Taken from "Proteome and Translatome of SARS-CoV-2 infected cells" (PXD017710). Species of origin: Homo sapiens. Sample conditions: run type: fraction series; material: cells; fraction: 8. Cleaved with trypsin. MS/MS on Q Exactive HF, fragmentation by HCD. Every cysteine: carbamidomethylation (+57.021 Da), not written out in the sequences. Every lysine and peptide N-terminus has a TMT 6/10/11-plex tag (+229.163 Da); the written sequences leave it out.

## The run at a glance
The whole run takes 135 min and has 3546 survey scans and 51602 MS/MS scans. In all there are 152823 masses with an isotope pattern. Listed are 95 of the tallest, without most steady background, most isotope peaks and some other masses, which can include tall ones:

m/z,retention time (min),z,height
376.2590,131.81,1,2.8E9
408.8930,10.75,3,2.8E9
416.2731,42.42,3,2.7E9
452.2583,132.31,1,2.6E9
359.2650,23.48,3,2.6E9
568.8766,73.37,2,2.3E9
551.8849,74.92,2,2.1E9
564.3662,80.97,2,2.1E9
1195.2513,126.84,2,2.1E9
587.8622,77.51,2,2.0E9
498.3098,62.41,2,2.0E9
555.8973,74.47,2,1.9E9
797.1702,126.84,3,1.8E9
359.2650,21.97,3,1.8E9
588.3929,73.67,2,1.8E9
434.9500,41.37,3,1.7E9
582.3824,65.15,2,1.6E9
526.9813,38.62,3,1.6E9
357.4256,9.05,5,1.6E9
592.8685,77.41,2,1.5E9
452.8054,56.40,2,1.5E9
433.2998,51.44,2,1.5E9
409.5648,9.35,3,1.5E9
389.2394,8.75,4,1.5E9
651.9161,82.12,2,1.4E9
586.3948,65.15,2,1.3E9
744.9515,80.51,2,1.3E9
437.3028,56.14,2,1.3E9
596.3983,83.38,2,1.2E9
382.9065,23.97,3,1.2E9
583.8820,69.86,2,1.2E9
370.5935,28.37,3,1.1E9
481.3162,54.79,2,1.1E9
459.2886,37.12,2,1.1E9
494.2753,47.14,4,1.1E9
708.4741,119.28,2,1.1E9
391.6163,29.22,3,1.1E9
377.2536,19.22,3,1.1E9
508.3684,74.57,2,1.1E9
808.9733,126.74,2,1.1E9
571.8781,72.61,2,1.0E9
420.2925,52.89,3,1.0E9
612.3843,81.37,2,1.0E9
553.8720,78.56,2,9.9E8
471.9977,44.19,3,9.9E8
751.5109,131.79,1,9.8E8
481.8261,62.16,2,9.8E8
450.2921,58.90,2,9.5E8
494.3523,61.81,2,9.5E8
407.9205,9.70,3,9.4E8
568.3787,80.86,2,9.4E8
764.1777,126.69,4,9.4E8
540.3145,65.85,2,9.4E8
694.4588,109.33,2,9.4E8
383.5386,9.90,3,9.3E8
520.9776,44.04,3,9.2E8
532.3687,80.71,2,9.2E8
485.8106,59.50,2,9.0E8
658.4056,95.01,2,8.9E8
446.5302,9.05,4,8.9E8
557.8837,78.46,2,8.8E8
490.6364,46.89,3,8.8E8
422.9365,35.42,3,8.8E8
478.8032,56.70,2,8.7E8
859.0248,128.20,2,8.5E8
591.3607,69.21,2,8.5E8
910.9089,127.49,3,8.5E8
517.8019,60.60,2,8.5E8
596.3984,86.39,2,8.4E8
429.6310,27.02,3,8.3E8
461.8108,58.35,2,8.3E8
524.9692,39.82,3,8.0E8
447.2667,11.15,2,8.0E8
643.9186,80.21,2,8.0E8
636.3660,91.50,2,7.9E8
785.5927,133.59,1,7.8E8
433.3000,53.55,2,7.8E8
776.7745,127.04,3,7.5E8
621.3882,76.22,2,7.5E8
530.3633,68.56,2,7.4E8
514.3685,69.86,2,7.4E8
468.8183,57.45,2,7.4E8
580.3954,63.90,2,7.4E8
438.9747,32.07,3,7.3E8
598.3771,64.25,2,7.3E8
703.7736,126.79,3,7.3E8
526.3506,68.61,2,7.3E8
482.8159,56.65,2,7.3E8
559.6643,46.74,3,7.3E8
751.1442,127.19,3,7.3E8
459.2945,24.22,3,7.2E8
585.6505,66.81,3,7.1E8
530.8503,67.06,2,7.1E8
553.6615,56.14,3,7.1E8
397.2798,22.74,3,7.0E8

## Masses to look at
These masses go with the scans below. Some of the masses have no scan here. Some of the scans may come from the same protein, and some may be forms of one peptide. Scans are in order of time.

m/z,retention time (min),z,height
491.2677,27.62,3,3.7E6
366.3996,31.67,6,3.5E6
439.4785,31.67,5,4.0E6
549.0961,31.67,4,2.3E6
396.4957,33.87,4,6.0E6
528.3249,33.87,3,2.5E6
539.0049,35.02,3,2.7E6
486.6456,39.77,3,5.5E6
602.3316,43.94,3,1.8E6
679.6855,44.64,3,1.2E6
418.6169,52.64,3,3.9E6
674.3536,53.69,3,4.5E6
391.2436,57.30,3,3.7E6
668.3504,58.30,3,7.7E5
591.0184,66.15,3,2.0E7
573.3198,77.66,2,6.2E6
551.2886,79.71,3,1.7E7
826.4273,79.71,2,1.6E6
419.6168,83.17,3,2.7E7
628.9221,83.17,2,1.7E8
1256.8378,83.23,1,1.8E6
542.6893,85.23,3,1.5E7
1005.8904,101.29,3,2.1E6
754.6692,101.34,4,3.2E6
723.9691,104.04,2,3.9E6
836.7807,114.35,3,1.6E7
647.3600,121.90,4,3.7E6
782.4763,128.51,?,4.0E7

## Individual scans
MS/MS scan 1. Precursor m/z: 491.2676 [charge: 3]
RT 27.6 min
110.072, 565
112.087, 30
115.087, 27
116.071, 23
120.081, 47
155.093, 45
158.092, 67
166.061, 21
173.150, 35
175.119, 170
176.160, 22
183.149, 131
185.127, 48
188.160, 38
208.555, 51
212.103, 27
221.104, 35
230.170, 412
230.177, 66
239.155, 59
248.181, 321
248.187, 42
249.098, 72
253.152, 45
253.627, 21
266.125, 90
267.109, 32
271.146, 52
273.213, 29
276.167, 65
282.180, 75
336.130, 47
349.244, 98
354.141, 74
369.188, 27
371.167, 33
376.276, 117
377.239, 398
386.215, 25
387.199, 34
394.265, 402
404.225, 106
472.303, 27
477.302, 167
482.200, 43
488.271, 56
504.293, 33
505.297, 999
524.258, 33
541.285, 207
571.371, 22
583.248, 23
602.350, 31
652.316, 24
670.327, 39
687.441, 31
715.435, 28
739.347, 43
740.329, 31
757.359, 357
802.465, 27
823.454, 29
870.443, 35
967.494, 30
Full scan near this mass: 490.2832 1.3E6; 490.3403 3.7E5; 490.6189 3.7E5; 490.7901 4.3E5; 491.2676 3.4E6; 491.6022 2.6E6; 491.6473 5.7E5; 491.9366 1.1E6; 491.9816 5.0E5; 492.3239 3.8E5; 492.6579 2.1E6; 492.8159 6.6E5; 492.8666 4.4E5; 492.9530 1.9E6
Ranked matches:
1. FQPISEHQTR (prob. 99%)
Source protein: A-kinase anchor protein 9 (AKAP9, Q99996)
Fragment ions: 110.072 -> H immonium, 112.087 -> R-NH3 immonium, 120.081 -> F immonium, 158.092 -> y1-NH3, 175.119 -> y1, 230.170 -> intact tag, 249.098 -> internal-EH-H2O, 266.125 -> internal-HQ, 267.109 -> internal-EH, 271.146 -> y4^2+, 276.167 -> y2, 336.130 -> internal-SEH-H2O, 349.244 -> a1, 354.141 -> internal-SEH, 377.239 -> b1, 386.215 -> y3-H2O, 387.199 -> y3-NH3, 404.225 -> y3, 477.302 -> a2, 482.200 -> internal-SEHQ, 488.271 -> b2-NH3, 505.297 -> b2, 524.258 -> y4-NH3, 541.285 -> y4, 602.350 -> b3, 652.316 -> y5-H2O, 670.327 -> y5, 687.441 -> a4, 715.435 -> b4, 739.347 -> y6-H2O, 740.329 -> y6-NH3, 757.359 -> y6, 802.465 -> b5, 870.443 -> y7, 967.494 -> y8

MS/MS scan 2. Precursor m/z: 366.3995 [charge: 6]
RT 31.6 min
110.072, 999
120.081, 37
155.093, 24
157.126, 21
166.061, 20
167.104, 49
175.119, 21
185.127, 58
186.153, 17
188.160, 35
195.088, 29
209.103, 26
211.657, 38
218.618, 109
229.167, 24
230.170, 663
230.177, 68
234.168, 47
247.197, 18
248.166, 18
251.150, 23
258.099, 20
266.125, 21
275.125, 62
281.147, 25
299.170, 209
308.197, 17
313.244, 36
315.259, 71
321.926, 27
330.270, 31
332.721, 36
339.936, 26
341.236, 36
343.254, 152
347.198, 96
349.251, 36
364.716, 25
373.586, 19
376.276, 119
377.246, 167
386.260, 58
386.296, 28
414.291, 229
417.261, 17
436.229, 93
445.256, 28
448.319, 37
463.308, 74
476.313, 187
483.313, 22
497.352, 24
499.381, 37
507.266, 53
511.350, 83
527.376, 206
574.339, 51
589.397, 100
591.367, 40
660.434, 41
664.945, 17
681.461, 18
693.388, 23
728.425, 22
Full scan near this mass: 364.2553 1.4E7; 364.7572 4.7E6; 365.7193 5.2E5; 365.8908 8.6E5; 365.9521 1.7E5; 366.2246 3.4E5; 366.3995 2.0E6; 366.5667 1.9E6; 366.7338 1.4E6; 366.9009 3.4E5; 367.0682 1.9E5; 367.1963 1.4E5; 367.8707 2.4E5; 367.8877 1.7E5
Ranked matches:
1. LALHKPPLHHQSK (prob. 99%)
Source protein: Cleavage and polyadenylation specificity factor subunit 1 (CPSF1, Q10570)
Fragment ions: 110.072 -> H immonium, 185.127 -> internal-AL, 230.170 -> intact tag, 251.150 -> internal-LH, 266.125 -> internal-HQ, 275.125 -> internal-HH, 308.197 -> internal-PPL, 315.259 -> a1, 332.721 -> b4^2+, 341.236 -> b5^3+, 343.254 -> b1, 364.716 -> y4^2+, 373.586 -> b6^3+, 376.276 -> y1, 386.296 -> a2, 414.291 -> b2, 445.256 -> internal-PPLH, 463.308 -> y2, 499.381 -> a3, 511.350 -> b5^2+, 527.376 -> b3, 574.339 -> y3-NH3, 591.367 -> y3, 664.945 -> b8^2+, 728.425 -> y4

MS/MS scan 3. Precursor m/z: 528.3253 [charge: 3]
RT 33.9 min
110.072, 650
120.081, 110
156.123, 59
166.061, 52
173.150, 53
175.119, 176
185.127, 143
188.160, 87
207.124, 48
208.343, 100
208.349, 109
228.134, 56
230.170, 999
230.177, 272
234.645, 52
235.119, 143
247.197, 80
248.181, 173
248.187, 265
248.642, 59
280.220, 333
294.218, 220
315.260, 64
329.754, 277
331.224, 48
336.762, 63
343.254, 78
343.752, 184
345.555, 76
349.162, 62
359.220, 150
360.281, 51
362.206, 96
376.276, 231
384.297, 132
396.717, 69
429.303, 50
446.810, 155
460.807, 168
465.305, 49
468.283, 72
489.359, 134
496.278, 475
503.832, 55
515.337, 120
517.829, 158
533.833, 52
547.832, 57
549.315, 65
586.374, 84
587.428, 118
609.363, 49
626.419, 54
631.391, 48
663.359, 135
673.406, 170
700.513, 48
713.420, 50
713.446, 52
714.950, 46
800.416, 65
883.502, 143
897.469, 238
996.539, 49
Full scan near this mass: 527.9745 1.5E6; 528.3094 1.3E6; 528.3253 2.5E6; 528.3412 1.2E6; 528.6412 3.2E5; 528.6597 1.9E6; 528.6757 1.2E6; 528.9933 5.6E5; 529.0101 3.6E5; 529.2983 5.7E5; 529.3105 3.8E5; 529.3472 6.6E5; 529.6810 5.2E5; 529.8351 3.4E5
Ranked matches:
1. KVPHNINFR (prob. 99%)
Source protein: Cleavage and polyadenylation specificity factor subunit 1 (CPSF1, Q10570)
Fragment ions: 110.072 -> H immonium, 120.081 -> F immonium, 175.119 -> y1, 230.170 -> intact tag, 294.218 -> b1^2+, 343.752 -> b2^2+, 349.162 -> internal-PHN, 460.807 -> b4^2+, 517.829 -> b5^2+, 549.315 -> y4, 587.428 -> b1, 631.391 -> b7^2+, 663.359 -> y5, 800.416 -> y6, 897.469 -> y7, 996.539 -> y8

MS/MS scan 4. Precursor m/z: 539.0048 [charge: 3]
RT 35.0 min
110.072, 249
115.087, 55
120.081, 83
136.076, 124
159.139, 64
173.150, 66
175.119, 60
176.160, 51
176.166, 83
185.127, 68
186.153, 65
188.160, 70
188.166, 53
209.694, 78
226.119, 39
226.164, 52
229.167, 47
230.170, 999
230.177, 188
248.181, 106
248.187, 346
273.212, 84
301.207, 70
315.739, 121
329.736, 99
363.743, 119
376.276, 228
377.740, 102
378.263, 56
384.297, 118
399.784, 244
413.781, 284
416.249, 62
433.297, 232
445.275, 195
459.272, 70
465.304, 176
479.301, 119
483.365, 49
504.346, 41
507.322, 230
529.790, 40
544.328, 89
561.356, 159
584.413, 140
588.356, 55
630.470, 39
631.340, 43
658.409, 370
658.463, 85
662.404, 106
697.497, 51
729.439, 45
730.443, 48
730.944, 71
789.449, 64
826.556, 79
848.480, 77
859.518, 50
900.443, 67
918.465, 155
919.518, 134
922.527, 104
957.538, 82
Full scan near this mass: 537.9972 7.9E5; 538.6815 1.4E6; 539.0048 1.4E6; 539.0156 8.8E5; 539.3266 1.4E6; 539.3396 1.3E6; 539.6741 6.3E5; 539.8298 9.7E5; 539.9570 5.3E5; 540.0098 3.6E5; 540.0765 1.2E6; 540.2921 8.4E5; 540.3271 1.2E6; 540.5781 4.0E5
Ranked matches:
1. AKPAMPQGK (prob. 99%)
Source protein: a variant or close relative of ATP-citrate synthase (ACLY, P53396)
Fragment ions: 230.170 -> intact tag, 273.212 -> a1, 301.207 -> b1, 329.736 -> b2^2+, 376.276 -> y1, 378.263 -> b3^2+, 413.781 -> b4^2+, 433.297 -> y2, 479.301 -> b5^2+, 544.328 -> y3-NH3, 561.356 -> y3, 630.470 -> a2, 658.409 -> y4, 658.463 -> b2, 789.449 -> y5, 826.556 -> b4, 957.538 -> y7

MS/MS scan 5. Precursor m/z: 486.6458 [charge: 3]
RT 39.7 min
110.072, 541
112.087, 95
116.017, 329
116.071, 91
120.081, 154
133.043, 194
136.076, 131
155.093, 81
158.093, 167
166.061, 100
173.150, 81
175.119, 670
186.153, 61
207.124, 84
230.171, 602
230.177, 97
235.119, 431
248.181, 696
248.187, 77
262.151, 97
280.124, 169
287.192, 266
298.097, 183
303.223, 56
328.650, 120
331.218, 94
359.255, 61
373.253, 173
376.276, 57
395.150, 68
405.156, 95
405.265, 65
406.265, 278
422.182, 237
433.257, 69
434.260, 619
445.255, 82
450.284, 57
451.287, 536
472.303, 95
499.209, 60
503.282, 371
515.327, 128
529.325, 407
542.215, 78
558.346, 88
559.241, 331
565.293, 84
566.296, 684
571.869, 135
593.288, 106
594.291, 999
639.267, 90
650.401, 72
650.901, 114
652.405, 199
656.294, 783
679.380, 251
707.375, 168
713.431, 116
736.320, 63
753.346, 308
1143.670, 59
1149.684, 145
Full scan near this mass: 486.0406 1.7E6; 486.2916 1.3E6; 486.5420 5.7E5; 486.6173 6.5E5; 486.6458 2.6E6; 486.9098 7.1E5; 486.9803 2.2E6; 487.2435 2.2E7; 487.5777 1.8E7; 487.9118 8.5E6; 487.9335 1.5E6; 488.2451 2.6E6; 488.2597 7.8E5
Ranked matches:
1. TGKPTNLLR (prob. 90%)
Source protein: A-kinase anchor protein 9 (AKAP9, Q99996)
Fragment ions: 112.087 -> R-NH3 immonium, 158.093 -> y1-NH3, 175.119 -> y1, 230.171 -> intact tag, 303.223 -> a1, 331.218 -> b1, 373.253 -> b3^2+, 472.303 -> b5^2+, 515.327 -> y4, 529.325 -> b6^2+, 713.431 -> y6
Further peaks fit a co-eluting peptide: GFCLPPHCSR/3 at m/z 487.24, with 262.151 -> y2, 422.182 -> y3, 434.260 -> b2, 559.241 -> y4, 594.291 -> b3, 656.294 -> y5, 707.375 -> b4, 753.346 -> y6

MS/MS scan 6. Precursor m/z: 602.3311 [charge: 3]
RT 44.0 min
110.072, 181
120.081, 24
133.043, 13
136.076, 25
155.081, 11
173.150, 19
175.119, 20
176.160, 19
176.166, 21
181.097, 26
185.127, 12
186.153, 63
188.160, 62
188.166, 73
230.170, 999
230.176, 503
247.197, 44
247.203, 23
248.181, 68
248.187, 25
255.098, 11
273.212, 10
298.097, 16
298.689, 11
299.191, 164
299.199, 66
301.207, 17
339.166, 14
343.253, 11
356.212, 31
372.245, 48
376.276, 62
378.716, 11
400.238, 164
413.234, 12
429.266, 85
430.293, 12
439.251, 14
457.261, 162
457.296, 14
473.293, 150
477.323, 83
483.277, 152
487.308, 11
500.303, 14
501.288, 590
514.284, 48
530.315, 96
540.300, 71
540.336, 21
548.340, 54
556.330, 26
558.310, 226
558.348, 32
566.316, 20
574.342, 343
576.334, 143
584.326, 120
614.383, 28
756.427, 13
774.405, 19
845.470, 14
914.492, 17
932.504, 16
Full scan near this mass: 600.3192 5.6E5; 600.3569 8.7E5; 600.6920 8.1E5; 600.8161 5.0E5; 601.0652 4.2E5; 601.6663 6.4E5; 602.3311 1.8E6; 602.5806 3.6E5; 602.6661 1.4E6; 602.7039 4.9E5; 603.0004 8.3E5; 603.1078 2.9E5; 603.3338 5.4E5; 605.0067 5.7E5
Ranked matches:
1. AAGFPTASVCHTK (prob. 90%)
Source protein: Hydroxylysine kinase (HYKK, A2RU49)
Fragment ions: 110.072 -> H immonium, 120.081 -> F immonium, 133.043 -> C(cam) immonium, 230.170 -> intact tag, 273.212 -> a1, 298.689 -> y3-H2O^2+, 301.207 -> b1, 372.245 -> b2, 376.276 -> y1, 429.266 -> b3, 477.323 -> y2, 548.340 -> a4, 576.334 -> b4, 614.383 -> y3, 756.427 -> b6-H2O, 774.405 -> y4, 845.470 -> b7, 914.492 -> b8-H2O, 932.504 -> b8

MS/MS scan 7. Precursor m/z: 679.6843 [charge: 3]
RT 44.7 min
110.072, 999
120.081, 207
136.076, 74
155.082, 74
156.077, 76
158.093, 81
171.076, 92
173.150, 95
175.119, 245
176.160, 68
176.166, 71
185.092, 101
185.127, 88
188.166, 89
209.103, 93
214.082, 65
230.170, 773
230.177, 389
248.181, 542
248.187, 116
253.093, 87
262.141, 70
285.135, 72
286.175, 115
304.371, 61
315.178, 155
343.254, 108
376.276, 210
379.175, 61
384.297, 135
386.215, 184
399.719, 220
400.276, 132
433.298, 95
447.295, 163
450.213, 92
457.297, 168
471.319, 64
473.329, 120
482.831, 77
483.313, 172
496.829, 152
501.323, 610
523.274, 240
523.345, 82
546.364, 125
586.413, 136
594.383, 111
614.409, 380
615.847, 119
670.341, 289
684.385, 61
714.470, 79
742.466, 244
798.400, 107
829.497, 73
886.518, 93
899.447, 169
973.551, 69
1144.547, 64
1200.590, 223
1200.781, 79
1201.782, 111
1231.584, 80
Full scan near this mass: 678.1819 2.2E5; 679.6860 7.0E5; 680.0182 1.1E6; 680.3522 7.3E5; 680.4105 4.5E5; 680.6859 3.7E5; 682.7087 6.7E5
Ranked matches:
1. LGTIQSGSTTQFHAGM[Oxidation]R (prob. 99%)
Source protein: A-kinase anchor protein 9 (AKAP9, Q99996)
Fragment ions: 110.072 -> H immonium, 120.081 -> F immonium, 158.093 -> y1-NH3, 175.119 -> y1, 230.170 -> intact tag, 315.178 -> y3-CH4SO, 343.254 -> b1, 379.175 -> y3, 386.215 -> y4-CH4SO, 400.276 -> b2, 450.213 -> y4, 473.329 -> a3, 483.313 -> b3-H2O, 501.323 -> b3, 523.274 -> y5-CH4SO, 586.413 -> a4, 614.409 -> b4, 670.341 -> y6-CH4SO, 714.470 -> a5, 742.466 -> b5, 798.400 -> y7-CH4SO, 829.497 -> b6, 886.518 -> b7, 899.447 -> y8-CH4SO, 973.551 -> b8, 1144.547 -> y11-CH4SO, 1231.584 -> y12-CH4SO

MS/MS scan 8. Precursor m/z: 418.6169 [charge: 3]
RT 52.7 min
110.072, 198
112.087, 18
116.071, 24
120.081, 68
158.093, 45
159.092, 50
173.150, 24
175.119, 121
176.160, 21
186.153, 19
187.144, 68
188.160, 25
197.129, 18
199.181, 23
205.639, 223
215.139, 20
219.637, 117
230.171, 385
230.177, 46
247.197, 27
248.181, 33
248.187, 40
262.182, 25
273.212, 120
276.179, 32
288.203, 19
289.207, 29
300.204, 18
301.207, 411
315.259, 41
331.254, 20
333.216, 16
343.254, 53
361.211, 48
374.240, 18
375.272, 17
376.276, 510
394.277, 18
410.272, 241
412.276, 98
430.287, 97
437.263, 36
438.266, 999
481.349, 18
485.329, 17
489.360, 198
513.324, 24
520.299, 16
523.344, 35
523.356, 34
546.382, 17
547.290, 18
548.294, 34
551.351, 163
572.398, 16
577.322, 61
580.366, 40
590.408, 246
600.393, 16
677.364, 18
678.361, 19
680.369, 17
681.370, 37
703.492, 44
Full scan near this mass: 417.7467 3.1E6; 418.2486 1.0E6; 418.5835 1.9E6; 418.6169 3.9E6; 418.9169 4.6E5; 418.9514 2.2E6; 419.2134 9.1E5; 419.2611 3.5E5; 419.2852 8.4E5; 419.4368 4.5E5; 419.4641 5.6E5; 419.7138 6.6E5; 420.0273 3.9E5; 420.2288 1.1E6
Ranked matches:
1. AHLLTIK (prob. 99%)
Source protein: Protein FAM83B (FAM83B, Q5T0W9)
Fragment ions: 110.072 -> H immonium, 187.144 -> internal-LT-CO, 197.129 -> internal-LT-H2O, 215.139 -> internal-LT, 219.637 -> b2^2+, 230.171 -> intact tag, 273.212 -> a1, 276.179 -> b3^2+, 301.207 -> b1, 374.240 -> b5-H2O^2+, 376.276 -> y1, 410.272 -> a2, 438.266 -> b2, 489.360 -> y2, 523.356 -> a3, 551.351 -> b3, 572.398 -> y3-H2O, 590.408 -> y3, 703.492 -> y4

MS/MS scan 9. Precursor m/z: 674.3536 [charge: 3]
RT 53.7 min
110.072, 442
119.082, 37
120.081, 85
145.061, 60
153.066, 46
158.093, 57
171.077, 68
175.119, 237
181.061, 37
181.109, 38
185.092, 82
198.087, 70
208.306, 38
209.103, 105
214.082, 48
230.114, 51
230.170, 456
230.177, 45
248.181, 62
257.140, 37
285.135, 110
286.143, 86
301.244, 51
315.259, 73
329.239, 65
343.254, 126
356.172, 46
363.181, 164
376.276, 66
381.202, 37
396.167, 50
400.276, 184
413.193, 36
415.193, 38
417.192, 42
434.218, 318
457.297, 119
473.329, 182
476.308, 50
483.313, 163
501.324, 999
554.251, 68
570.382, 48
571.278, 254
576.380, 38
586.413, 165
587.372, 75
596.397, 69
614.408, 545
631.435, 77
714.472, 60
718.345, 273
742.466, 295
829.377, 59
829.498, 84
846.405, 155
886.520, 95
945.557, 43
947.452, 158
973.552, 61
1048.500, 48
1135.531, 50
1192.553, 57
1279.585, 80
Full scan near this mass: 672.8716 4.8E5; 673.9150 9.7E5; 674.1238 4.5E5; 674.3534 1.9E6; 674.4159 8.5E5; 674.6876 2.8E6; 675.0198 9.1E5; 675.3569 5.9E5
Relative to scan 7, the neutral mass is about 15.99 Da lighter. Recurring here: scan 7's b2, b3, b4, b5, b6, b7, b8 and y1. Shifted by that mass: that scan's y3 to 363.181, y4 to 434.218.
Ranked matches:
1. LGTIQSGSTTQFHAGMR (prob. 99%)
Source protein: A-kinase anchor protein 9 (AKAP9, Q99996)
Fragment ions: 110.072 -> H immonium, 120.081 -> F immonium, 145.061 -> internal-SG, 158.093 -> y1-NH3, 175.119 -> y1, 181.109 -> internal-HA-CO, 209.103 -> internal-HA, 230.114 -> internal-TQ, 230.170 -> intact tag, 257.140 -> internal-FH-CO, 285.135 -> internal-FH, 286.143 -> y5^2+, 315.259 -> a1, 343.254 -> b1, 356.172 -> internal-FHA, 363.181 -> y3, 400.276 -> b2, 413.193 -> internal-QFH, 415.193 -> y7-NH3^2+, 417.192 -> y4-NH3, 434.218 -> y4, 473.329 -> a3, 483.313 -> b3-H2O, 501.324 -> b3, 554.251 -> y5-NH3, 571.278 -> y5, 586.413 -> a4, 596.397 -> b4-H2O, 614.408 -> b4, 714.472 -> a5, 718.345 -> y6, 742.466 -> b5, 829.377 -> y7-NH3, 829.498 -> b6, 846.405 -> y7, 886.520 -> b7, 945.557 -> a8, 947.452 -> y8, 973.552 -> b8, 1048.500 -> y9, 1135.531 -> y10, 1192.553 -> y11, 1279.585 -> y12

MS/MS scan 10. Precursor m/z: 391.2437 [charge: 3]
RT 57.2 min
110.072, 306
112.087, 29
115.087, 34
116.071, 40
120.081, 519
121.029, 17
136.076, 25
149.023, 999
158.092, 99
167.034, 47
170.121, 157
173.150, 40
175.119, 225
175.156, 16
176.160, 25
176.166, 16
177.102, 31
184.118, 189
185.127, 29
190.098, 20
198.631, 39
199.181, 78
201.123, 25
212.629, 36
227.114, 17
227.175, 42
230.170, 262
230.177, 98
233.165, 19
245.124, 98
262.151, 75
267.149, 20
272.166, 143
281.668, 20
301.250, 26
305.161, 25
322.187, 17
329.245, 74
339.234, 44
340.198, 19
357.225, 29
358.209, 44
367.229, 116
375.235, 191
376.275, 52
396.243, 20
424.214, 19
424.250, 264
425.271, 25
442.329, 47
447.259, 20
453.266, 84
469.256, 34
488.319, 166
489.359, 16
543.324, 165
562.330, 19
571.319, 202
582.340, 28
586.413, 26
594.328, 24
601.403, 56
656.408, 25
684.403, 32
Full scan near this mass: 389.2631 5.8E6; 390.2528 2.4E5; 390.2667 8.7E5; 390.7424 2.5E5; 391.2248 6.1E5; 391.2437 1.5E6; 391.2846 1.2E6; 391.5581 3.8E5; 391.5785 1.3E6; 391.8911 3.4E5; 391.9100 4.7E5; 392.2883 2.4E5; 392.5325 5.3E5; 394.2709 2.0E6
Ranked matches:
1. HGFLILSR (prob. 99%)
Source protein: Cleavage and polyadenylation specificity factor subunit 1 (CPSF1, Q10570)
Fragment ions: 110.072 -> H immonium, 112.087 -> R-NH3 immonium, 120.081 -> F immonium, 158.092 -> y1-NH3, 175.119 -> y1, 184.118 -> b1^2+, 199.181 -> internal-LI-CO, 201.123 -> internal-LS, 212.629 -> b2^2+, 227.175 -> internal-LI, 230.170 -> intact tag, 245.124 -> y2-NH3, 262.151 -> y2, 339.234 -> a1, 357.225 -> y3-H2O, 358.209 -> y3-NH3, 367.229 -> b1, 375.235 -> y3, 424.250 -> b2, 488.319 -> y4, 543.324 -> a3, 571.319 -> b3, 601.403 -> y5, 656.408 -> a4, 684.403 -> b4

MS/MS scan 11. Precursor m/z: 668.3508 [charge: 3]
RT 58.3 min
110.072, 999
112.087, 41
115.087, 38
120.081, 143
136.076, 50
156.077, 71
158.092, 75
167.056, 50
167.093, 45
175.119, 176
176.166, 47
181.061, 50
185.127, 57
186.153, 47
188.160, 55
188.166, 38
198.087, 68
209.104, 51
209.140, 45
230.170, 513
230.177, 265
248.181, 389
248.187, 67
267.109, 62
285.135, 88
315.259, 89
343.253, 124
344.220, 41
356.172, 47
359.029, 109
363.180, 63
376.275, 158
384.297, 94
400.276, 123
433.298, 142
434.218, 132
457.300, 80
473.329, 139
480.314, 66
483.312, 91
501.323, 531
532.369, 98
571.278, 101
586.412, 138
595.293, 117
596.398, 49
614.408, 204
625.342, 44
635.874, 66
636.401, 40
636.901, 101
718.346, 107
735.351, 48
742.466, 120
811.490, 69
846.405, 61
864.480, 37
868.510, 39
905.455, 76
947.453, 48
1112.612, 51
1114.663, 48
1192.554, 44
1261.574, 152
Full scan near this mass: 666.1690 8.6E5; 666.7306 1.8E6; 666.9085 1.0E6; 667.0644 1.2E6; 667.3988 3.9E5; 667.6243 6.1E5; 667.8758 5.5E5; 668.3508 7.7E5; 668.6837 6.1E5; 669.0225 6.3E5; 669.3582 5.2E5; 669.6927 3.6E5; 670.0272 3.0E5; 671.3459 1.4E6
Compared with scan 9, this peptide measures about 18.01 Da lighter. Recurring here: that scan's y1, y3, y4, y5, y6, y7, y8 and y11. Shifted by that mass: scan 9's b6 to 811.490, b7 to 868.510, y12 to 1261.574.
Ranked matches:
1. LGTIQS[Dehydrated]GSTTQFHAGMR (prob. 85%)
Source protein: A-kinase anchor protein 9 (AKAP9, Q99996)
Fragment ions: 110.072 -> H immonium, 112.087 -> R-NH3 immonium, 120.081 -> F immonium, 158.092 -> y1-NH3, 175.119 -> y1, 198.087 -> internal-QS[Dehydrated], 209.104 -> internal-HA, 230.170 -> intact tag, 285.135 -> internal-FH, 315.259 -> a1, 343.253 -> b1, 356.172 -> internal-FHA, 363.180 -> y3, 400.276 -> b2, 434.218 -> y4, 473.329 -> a3, 483.312 -> b3-H2O, 501.323 -> b3, 571.278 -> y5, 586.412 -> a4, 596.398 -> b4-H2O, 614.408 -> b4, 718.346 -> y6, 742.466 -> b5, 811.490 -> b6, 846.405 -> y7, 868.510 -> b7, 947.453 -> y8, 1192.554 -> y11, 1261.574 -> y12

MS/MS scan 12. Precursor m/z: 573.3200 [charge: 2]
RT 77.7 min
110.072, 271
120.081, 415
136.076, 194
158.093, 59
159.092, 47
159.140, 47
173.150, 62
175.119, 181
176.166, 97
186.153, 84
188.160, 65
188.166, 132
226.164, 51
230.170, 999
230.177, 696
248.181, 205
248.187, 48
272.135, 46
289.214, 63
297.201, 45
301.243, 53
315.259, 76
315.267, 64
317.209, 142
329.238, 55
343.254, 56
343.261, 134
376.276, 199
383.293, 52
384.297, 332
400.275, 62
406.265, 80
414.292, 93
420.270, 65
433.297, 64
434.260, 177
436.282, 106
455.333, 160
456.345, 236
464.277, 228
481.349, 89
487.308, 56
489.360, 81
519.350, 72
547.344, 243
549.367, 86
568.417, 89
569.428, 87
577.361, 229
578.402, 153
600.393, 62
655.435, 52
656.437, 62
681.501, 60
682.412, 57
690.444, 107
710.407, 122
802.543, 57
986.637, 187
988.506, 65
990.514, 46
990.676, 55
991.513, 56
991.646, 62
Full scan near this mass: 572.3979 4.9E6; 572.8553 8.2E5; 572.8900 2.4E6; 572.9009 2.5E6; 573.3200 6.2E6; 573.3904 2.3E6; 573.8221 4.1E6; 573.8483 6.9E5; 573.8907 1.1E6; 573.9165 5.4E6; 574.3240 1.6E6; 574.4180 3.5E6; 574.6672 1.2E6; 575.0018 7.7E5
Ranked matches:
1. GFLYFNR (prob. 85%)
Source protein: Cleavage and polyadenylation specificity factor subunit 1 (CPSF1, Q10570)
Fragment ions: 120.081 -> F immonium, 136.076 -> Y immonium, 158.093 -> y1-NH3, 175.119 -> y1, 230.170 -> intact tag, 272.135 -> y2-NH3, 406.265 -> a2, 434.260 -> b2, 519.350 -> a3, 547.344 -> b3, 682.412 -> a4, 710.407 -> b4

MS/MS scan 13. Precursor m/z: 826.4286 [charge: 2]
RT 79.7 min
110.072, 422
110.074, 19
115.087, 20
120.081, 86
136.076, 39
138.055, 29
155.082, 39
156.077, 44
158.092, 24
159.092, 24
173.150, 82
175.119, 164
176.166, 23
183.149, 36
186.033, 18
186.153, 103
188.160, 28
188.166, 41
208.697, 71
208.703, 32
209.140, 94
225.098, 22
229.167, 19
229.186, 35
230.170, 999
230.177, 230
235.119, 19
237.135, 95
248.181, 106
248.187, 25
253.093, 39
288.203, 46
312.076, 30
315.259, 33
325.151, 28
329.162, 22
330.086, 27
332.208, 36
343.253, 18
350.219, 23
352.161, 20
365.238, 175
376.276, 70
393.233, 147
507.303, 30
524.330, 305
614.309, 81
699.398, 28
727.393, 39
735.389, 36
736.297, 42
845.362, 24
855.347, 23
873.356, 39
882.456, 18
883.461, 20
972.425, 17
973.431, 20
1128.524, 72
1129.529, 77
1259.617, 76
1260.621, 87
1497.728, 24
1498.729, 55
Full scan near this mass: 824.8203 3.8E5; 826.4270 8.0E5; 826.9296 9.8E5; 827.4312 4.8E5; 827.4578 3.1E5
Ranked matches:
1. YPGSTFMDHVLR (prob. 99%)
Source protein: ATP-citrate synthase (ACLY, P53396)
Fragment ions: 110.072 -> H immonium, 120.081 -> F immonium, 136.076 -> Y immonium, 158.092 -> y1-NH3, 175.119 -> y1, 230.170 -> intact tag, 288.203 -> y2, 350.219 -> internal-HVL, 352.161 -> internal-DHV, 365.238 -> a1, 393.233 -> b1, 507.303 -> y4-NH3, 524.330 -> y4, 735.389 -> b5, 882.456 -> b6, 883.461 -> b6 iso1, 1128.524 -> b8, 1129.529 -> b8 iso1, 1259.617 -> y11, 1260.621 -> y11 iso1

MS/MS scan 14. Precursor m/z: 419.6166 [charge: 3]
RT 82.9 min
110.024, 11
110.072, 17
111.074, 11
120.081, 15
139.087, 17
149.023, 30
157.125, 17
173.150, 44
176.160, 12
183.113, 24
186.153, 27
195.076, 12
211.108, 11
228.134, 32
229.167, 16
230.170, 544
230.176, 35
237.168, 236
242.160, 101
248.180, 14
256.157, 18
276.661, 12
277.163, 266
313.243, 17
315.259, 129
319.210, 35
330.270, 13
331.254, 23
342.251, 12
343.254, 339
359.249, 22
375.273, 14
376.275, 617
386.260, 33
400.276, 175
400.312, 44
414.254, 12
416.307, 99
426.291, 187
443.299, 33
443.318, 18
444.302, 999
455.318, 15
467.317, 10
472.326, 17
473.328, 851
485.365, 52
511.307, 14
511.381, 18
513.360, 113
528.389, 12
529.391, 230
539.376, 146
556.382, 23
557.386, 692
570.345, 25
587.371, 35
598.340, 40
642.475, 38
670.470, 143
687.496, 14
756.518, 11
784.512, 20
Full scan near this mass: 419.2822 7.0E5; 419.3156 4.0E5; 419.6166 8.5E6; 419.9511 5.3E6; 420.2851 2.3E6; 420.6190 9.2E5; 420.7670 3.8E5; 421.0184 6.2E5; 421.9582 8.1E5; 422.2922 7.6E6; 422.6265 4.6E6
Ranked matches:
1. LTLLNPK (prob. 98%)
Source protein: ATP-citrate synthase (ACLY, P53396)
Fragment ions: 228.134 -> internal-LN, 230.170 -> intact tag, 237.168 -> y2^2+, 315.259 -> a1, 343.254 -> b1, 359.249 -> y1-NH3, 376.275 -> y1, 416.307 -> a2, 426.291 -> b2-H2O, 444.302 -> b2, 455.318 -> y2-H2O, 473.328 -> y2, 529.391 -> a3, 539.376 -> b3-H2O, 557.386 -> b3, 570.345 -> y3-NH3, 587.371 -> y3, 642.475 -> a4, 670.470 -> b4, 756.518 -> a5, 784.512 -> b5

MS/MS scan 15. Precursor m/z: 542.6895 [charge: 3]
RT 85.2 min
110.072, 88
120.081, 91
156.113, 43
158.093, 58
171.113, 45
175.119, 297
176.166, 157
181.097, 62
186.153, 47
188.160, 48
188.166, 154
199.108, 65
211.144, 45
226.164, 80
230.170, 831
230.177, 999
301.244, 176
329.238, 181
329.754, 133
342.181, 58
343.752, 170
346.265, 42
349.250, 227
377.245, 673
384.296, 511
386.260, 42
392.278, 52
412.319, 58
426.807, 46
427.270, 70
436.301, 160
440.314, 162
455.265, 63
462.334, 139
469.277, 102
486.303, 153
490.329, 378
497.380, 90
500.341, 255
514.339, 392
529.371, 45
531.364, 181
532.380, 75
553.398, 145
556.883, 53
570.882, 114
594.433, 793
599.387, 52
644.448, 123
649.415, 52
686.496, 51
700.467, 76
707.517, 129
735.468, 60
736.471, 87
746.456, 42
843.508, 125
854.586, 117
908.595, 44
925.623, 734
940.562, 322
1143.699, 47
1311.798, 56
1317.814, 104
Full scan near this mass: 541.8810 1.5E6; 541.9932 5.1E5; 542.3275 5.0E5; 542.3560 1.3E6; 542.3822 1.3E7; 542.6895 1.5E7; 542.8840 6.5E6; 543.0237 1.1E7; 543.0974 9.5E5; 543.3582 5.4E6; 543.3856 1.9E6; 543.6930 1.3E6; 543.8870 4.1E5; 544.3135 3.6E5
Ranked matches:
1. VKPPFIPTIR (prob. 99%)
Source protein: Serine/threonine-protein kinase N2 (PKN2, Q16513)
Fragment ions: 120.081 -> F immonium, 158.093 -> y1-NH3, 175.119 -> y1, 230.170 -> intact tag, 301.244 -> a1, 329.238 -> b1, 342.181 -> internal-PPF, 343.752 -> b2^2+, 392.278 -> b3^2+, 455.265 -> internal-PPFI, 469.277 -> y4-NH3, 486.303 -> y4, 514.339 -> b5^2+, 570.882 -> b6^2+, 599.387 -> y5, 649.415 -> y9^2+, 686.496 -> b2, 746.456 -> y6, 843.508 -> y7, 940.562 -> y8

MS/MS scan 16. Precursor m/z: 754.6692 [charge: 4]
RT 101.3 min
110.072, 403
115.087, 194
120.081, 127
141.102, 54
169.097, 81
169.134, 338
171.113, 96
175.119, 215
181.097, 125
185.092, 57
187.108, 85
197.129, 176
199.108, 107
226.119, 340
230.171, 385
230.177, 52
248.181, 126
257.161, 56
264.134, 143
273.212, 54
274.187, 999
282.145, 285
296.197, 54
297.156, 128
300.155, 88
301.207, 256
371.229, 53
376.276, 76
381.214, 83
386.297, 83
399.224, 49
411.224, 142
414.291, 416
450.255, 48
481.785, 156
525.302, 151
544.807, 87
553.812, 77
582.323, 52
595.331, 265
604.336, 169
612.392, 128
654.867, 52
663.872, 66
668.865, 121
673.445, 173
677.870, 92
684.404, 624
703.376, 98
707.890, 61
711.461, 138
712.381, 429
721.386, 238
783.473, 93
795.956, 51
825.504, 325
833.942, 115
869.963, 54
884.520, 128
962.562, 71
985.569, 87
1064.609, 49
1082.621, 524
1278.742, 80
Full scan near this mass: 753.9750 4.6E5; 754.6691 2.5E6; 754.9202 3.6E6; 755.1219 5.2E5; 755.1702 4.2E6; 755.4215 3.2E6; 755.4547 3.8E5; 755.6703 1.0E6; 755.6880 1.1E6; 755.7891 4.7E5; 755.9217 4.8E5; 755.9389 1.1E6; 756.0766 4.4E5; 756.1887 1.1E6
Ranked matches:
1. AIPTVNHSGTFSPQAPVPTTVPVVDVR (prob. 99%)
Source protein: Serine/threonine-protein kinase N2 (PKN2, Q16513)
Fragment ions: 110.072 -> H immonium, 120.081 -> F immonium, 141.102 -> internal-AP-CO, 169.097 -> internal-AP, 169.134 -> internal-PV-CO, 171.113 -> internal-PT-CO, 175.119 -> y1, 181.097 -> internal-PT-H2O, 185.092 -> internal-SP, 197.129 -> internal-PV, 199.108 -> internal-PT, 226.119 -> internal-PQ, 230.171 -> intact tag, 257.161 -> y2-NH3, 273.212 -> a1, 274.187 -> y2, 282.145 -> internal-PTT-H2O, 296.197 -> internal-VPV, 297.156 -> internal-PQA, 300.155 -> internal-PTT, 301.207 -> b1, 386.297 -> a2, 399.224 -> internal-VPTT, 411.224 -> internal-PVVD, 414.291 -> b2, 481.785 -> b7^2+, 525.302 -> b8^2+, 544.807 -> b9-H2O^2+, 553.812 -> b9^2+, 595.331 -> b10-H2O^2+, 604.336 -> b10^2+, 612.392 -> b4, 668.865 -> b11-H2O^2+, 677.870 -> b11^2+, 684.404 -> y6, 711.461 -> b5, 712.381 -> b12-H2O^2+, 721.386 -> b12^2+, 783.473 -> y7, 825.504 -> b6, 833.942 -> b14^2+, 884.520 -> y8, 962.562 -> b7, 985.569 -> y9, 1064.609 -> y10-H2O, 1082.621 -> y10, 1278.742 -> y12

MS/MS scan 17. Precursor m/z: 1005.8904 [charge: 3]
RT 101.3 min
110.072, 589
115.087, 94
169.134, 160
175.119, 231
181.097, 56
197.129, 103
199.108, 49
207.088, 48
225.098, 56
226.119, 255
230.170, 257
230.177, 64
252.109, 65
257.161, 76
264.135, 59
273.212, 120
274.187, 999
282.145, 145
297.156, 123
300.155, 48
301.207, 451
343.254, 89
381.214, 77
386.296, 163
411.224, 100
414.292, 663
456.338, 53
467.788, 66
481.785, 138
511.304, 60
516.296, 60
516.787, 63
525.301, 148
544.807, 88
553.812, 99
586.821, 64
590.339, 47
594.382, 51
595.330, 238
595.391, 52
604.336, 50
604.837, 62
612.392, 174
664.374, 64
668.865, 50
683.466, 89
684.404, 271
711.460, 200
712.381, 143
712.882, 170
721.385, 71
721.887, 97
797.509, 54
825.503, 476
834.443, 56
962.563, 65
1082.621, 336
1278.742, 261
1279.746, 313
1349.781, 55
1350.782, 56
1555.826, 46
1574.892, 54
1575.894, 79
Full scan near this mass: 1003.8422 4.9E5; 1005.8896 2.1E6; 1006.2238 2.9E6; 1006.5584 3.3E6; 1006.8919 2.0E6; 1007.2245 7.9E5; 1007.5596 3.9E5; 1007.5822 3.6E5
Same neutral mass as scan 16, at another charge and at about the same time. The peaks in common include scan 16's b9^2+, b10^2+, b12^2+, y1, y2, y6, y10 and y12.
Ranked matches:
1. AIPTVNHSGTFSPQAPVPTTVPVVDVR (prob. 99%)
Source protein: Serine/threonine-protein kinase N2 (PKN2, Q16513)
Fragment ions: 110.072 -> H immonium, 169.134 -> internal-PV-CO, 175.119 -> y1, 181.097 -> internal-PT-H2O, 197.129 -> internal-PV, 199.108 -> internal-PT, 207.088 -> internal-HS-H2O, 225.098 -> internal-HS, 226.119 -> internal-PQ, 230.170 -> intact tag, 252.109 -> internal-NH, 257.161 -> y2-NH3, 273.212 -> a1, 274.187 -> y2, 282.145 -> internal-PTT-H2O, 297.156 -> internal-PQA, 300.155 -> internal-PTT, 301.207 -> b1, 386.296 -> a2, 411.224 -> internal-PVVD, 414.292 -> b2, 481.785 -> b7^2+, 516.296 -> b8-H2O^2+, 516.787 -> b8-NH3^2+, 525.301 -> b8^2+, 544.807 -> b9-H2O^2+, 553.812 -> b9^2+, 594.382 -> b4-H2O, 595.330 -> b10-H2O^2+, 604.336 -> b10^2+, 604.837 -> b10^2+ iso1, 612.392 -> b4, 668.865 -> b11-H2O^2+, 683.466 -> a5, 684.404 -> y6, 711.460 -> b5, 712.381 -> b12-H2O^2+, 712.882 -> b12-H2O^2+ iso1, 721.385 -> b12^2+, 721.887 -> b12^2+ iso1, 797.509 -> a6, 825.503 -> b6, 962.563 -> b7, 1082.621 -> y10, 1278.742 -> y12, 1279.746 -> y12 iso1, 1349.781 -> y13, 1350.782 -> y13 iso1, 1574.892 -> y15, 1575.894 -> y15 iso1

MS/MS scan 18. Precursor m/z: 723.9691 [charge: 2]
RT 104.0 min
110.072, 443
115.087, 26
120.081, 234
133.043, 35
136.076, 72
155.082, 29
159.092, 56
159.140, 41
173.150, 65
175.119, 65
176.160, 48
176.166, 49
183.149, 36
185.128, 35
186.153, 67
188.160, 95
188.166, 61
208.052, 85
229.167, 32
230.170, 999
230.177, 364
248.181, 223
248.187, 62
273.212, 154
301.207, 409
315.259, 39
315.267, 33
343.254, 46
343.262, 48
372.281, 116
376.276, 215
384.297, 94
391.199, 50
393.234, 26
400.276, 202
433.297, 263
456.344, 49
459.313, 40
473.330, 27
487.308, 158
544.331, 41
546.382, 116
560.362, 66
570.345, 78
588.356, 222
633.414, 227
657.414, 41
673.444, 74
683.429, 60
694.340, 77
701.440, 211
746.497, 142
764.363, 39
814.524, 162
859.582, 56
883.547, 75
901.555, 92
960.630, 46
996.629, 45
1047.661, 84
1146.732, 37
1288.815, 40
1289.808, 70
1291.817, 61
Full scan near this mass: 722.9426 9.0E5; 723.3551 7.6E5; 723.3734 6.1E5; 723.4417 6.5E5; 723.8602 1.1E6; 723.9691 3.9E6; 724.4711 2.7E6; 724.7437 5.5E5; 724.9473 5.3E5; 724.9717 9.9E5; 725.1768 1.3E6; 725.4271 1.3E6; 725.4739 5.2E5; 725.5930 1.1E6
Ranked matches:
1. AVSTLLSLGK (prob. 99%)
Source protein: Transmembrane protein 82 (TMEM82, A0PJX8)
Fragment ions: 230.170 -> intact tag, 273.212 -> a1, 301.207 -> b1, 372.281 -> a2, 376.276 -> y1, 400.276 -> b2, 433.297 -> y2, 459.313 -> a3, 487.308 -> b3, 546.382 -> y3, 560.362 -> a4, 570.345 -> b4-H2O, 588.356 -> b4, 633.414 -> y4, 673.444 -> a5, 683.429 -> b5-H2O, 701.440 -> b5, 746.497 -> y5, 814.524 -> b6, 859.582 -> y6, 883.547 -> b7-H2O, 901.555 -> b7, 960.630 -> y7, 996.629 -> b8-H2O, 1047.661 -> y8, 1146.732 -> y9

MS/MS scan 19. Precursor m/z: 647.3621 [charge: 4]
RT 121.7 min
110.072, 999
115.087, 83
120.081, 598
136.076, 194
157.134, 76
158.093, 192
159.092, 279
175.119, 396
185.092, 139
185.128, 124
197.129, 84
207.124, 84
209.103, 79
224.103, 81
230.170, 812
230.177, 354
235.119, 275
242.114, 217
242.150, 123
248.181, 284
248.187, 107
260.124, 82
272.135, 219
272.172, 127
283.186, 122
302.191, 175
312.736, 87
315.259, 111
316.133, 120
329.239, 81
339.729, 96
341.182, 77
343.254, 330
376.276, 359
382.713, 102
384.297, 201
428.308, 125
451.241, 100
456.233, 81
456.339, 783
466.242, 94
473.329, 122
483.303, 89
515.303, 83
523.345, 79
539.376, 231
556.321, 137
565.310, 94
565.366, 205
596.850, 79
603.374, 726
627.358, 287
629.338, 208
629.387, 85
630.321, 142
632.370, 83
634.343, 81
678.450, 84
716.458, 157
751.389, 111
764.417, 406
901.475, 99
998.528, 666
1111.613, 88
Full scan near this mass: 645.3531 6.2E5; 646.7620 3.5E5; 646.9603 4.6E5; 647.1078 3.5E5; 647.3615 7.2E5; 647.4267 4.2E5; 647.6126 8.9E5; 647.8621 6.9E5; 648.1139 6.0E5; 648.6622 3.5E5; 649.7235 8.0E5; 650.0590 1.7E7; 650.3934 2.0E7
Ranked matches:
1. LLM[Oxidation]LQNALTTMLPHHAGLNPR (prob. 99%)
Source protein: Cleavage and polyadenylation specificity factor subunit 1 (CPSF1, Q10570)
Fragment ions: 110.072 -> H immonium, 157.134 -> internal-AL-CO, 158.093 -> y1-NH3, 175.119 -> y1, 185.128 -> internal-AL, 207.124 -> internal-PH-CO, 209.103 -> internal-HA, 230.170 -> intact tag, 235.119 -> internal-PH, 242.150 -> internal-LQ, 272.172 -> y2, 315.259 -> a1, 343.254 -> b1, 382.713 -> y7^2+, 451.241 -> y8^2+, 456.339 -> b2, 539.376 -> b3-CH4SO, 556.321 -> y5, 603.374 -> b3, 627.358 -> y6, 716.458 -> b4, 764.417 -> y7, 901.475 -> y8, 998.528 -> y9, 1111.613 -> y10

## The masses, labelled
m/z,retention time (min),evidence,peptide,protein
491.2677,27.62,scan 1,FQPISEHQTR,AKAP9
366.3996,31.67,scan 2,LALHKPPLHHQSK,CPSF1
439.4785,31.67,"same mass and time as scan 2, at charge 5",LALHKPPLHHQSK,CPSF1
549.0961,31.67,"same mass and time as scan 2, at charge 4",LALHKPPLHHQSK,CPSF1
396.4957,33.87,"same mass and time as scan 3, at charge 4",KVPHNINFR,CPSF1
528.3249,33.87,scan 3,KVPHNINFR,CPSF1
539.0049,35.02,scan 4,AKPAMPQGK,a variant or close relative of ACLY
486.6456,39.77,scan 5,TGKPTNLLR,AKAP9
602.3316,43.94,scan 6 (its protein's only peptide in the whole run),AAGFPTASVCHTK,HYKK (rests on one peptide)
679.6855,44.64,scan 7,LGTIQSGSTTQFHAGM[Oxidation]R,AKAP9
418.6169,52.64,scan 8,AHLLTIK,FAM83B
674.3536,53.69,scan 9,LGTIQSGSTTQFHAGMR,AKAP9
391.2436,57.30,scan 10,HGFLILSR,CPSF1
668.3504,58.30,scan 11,LGTIQS[Dehydrated]GSTTQFHAGMR,AKAP9
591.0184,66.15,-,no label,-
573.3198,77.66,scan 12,GFLYFNR,CPSF1
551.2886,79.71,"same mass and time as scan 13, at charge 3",YPGSTFMDHVLR,ACLY
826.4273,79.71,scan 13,YPGSTFMDHVLR,ACLY
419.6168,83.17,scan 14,LTLLNPK,ACLY
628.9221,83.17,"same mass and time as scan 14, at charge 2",LTLLNPK,ACLY
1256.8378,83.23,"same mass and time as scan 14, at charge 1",LTLLNPK,ACLY
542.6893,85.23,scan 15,VKPPFIPTIR,PKN2
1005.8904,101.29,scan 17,AIPTVNHSGTFSPQAPVPTTVPVVDVR,PKN2
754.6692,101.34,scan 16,AIPTVNHSGTFSPQAPVPTTVPVVDVR,PKN2
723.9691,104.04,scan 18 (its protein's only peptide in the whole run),AVSTLLSLGK,TMEM82 (rests on one peptide)
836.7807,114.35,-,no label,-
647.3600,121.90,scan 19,LLM[Oxidation]LQNALTTMLPHHAGLNPR,CPSF1
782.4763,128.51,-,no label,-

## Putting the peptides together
- Scans 1, 5, 7, 9 and 11: 3 peptides of A-kinase anchor protein 9 (AKAP9, Q99996). These scans cover residues 127-135, 2100-2109 and 3890-3906 of its 3907 residues.
- Scans 2, 3, 10, 12 and 19: 5 peptides of Cleavage and polyadenylation specificity factor subunit 1 (CPSF1, Q10570). These scans cover residues 572-579, 682-694, 894-902, 986-992 and 1359-1379 of its 1443 residues.
- Scans 4, 13 and 14: 3 peptides of ATP-citrate synthase (ACLY, P53396) or of its close relatives.
- Scans 15, 16 and 17: 2 peptides of Serine/threonine-protein kinase N2 (PKN2, Q16513). These scans cover residues 524-550 and 929-938 of its 984 residues.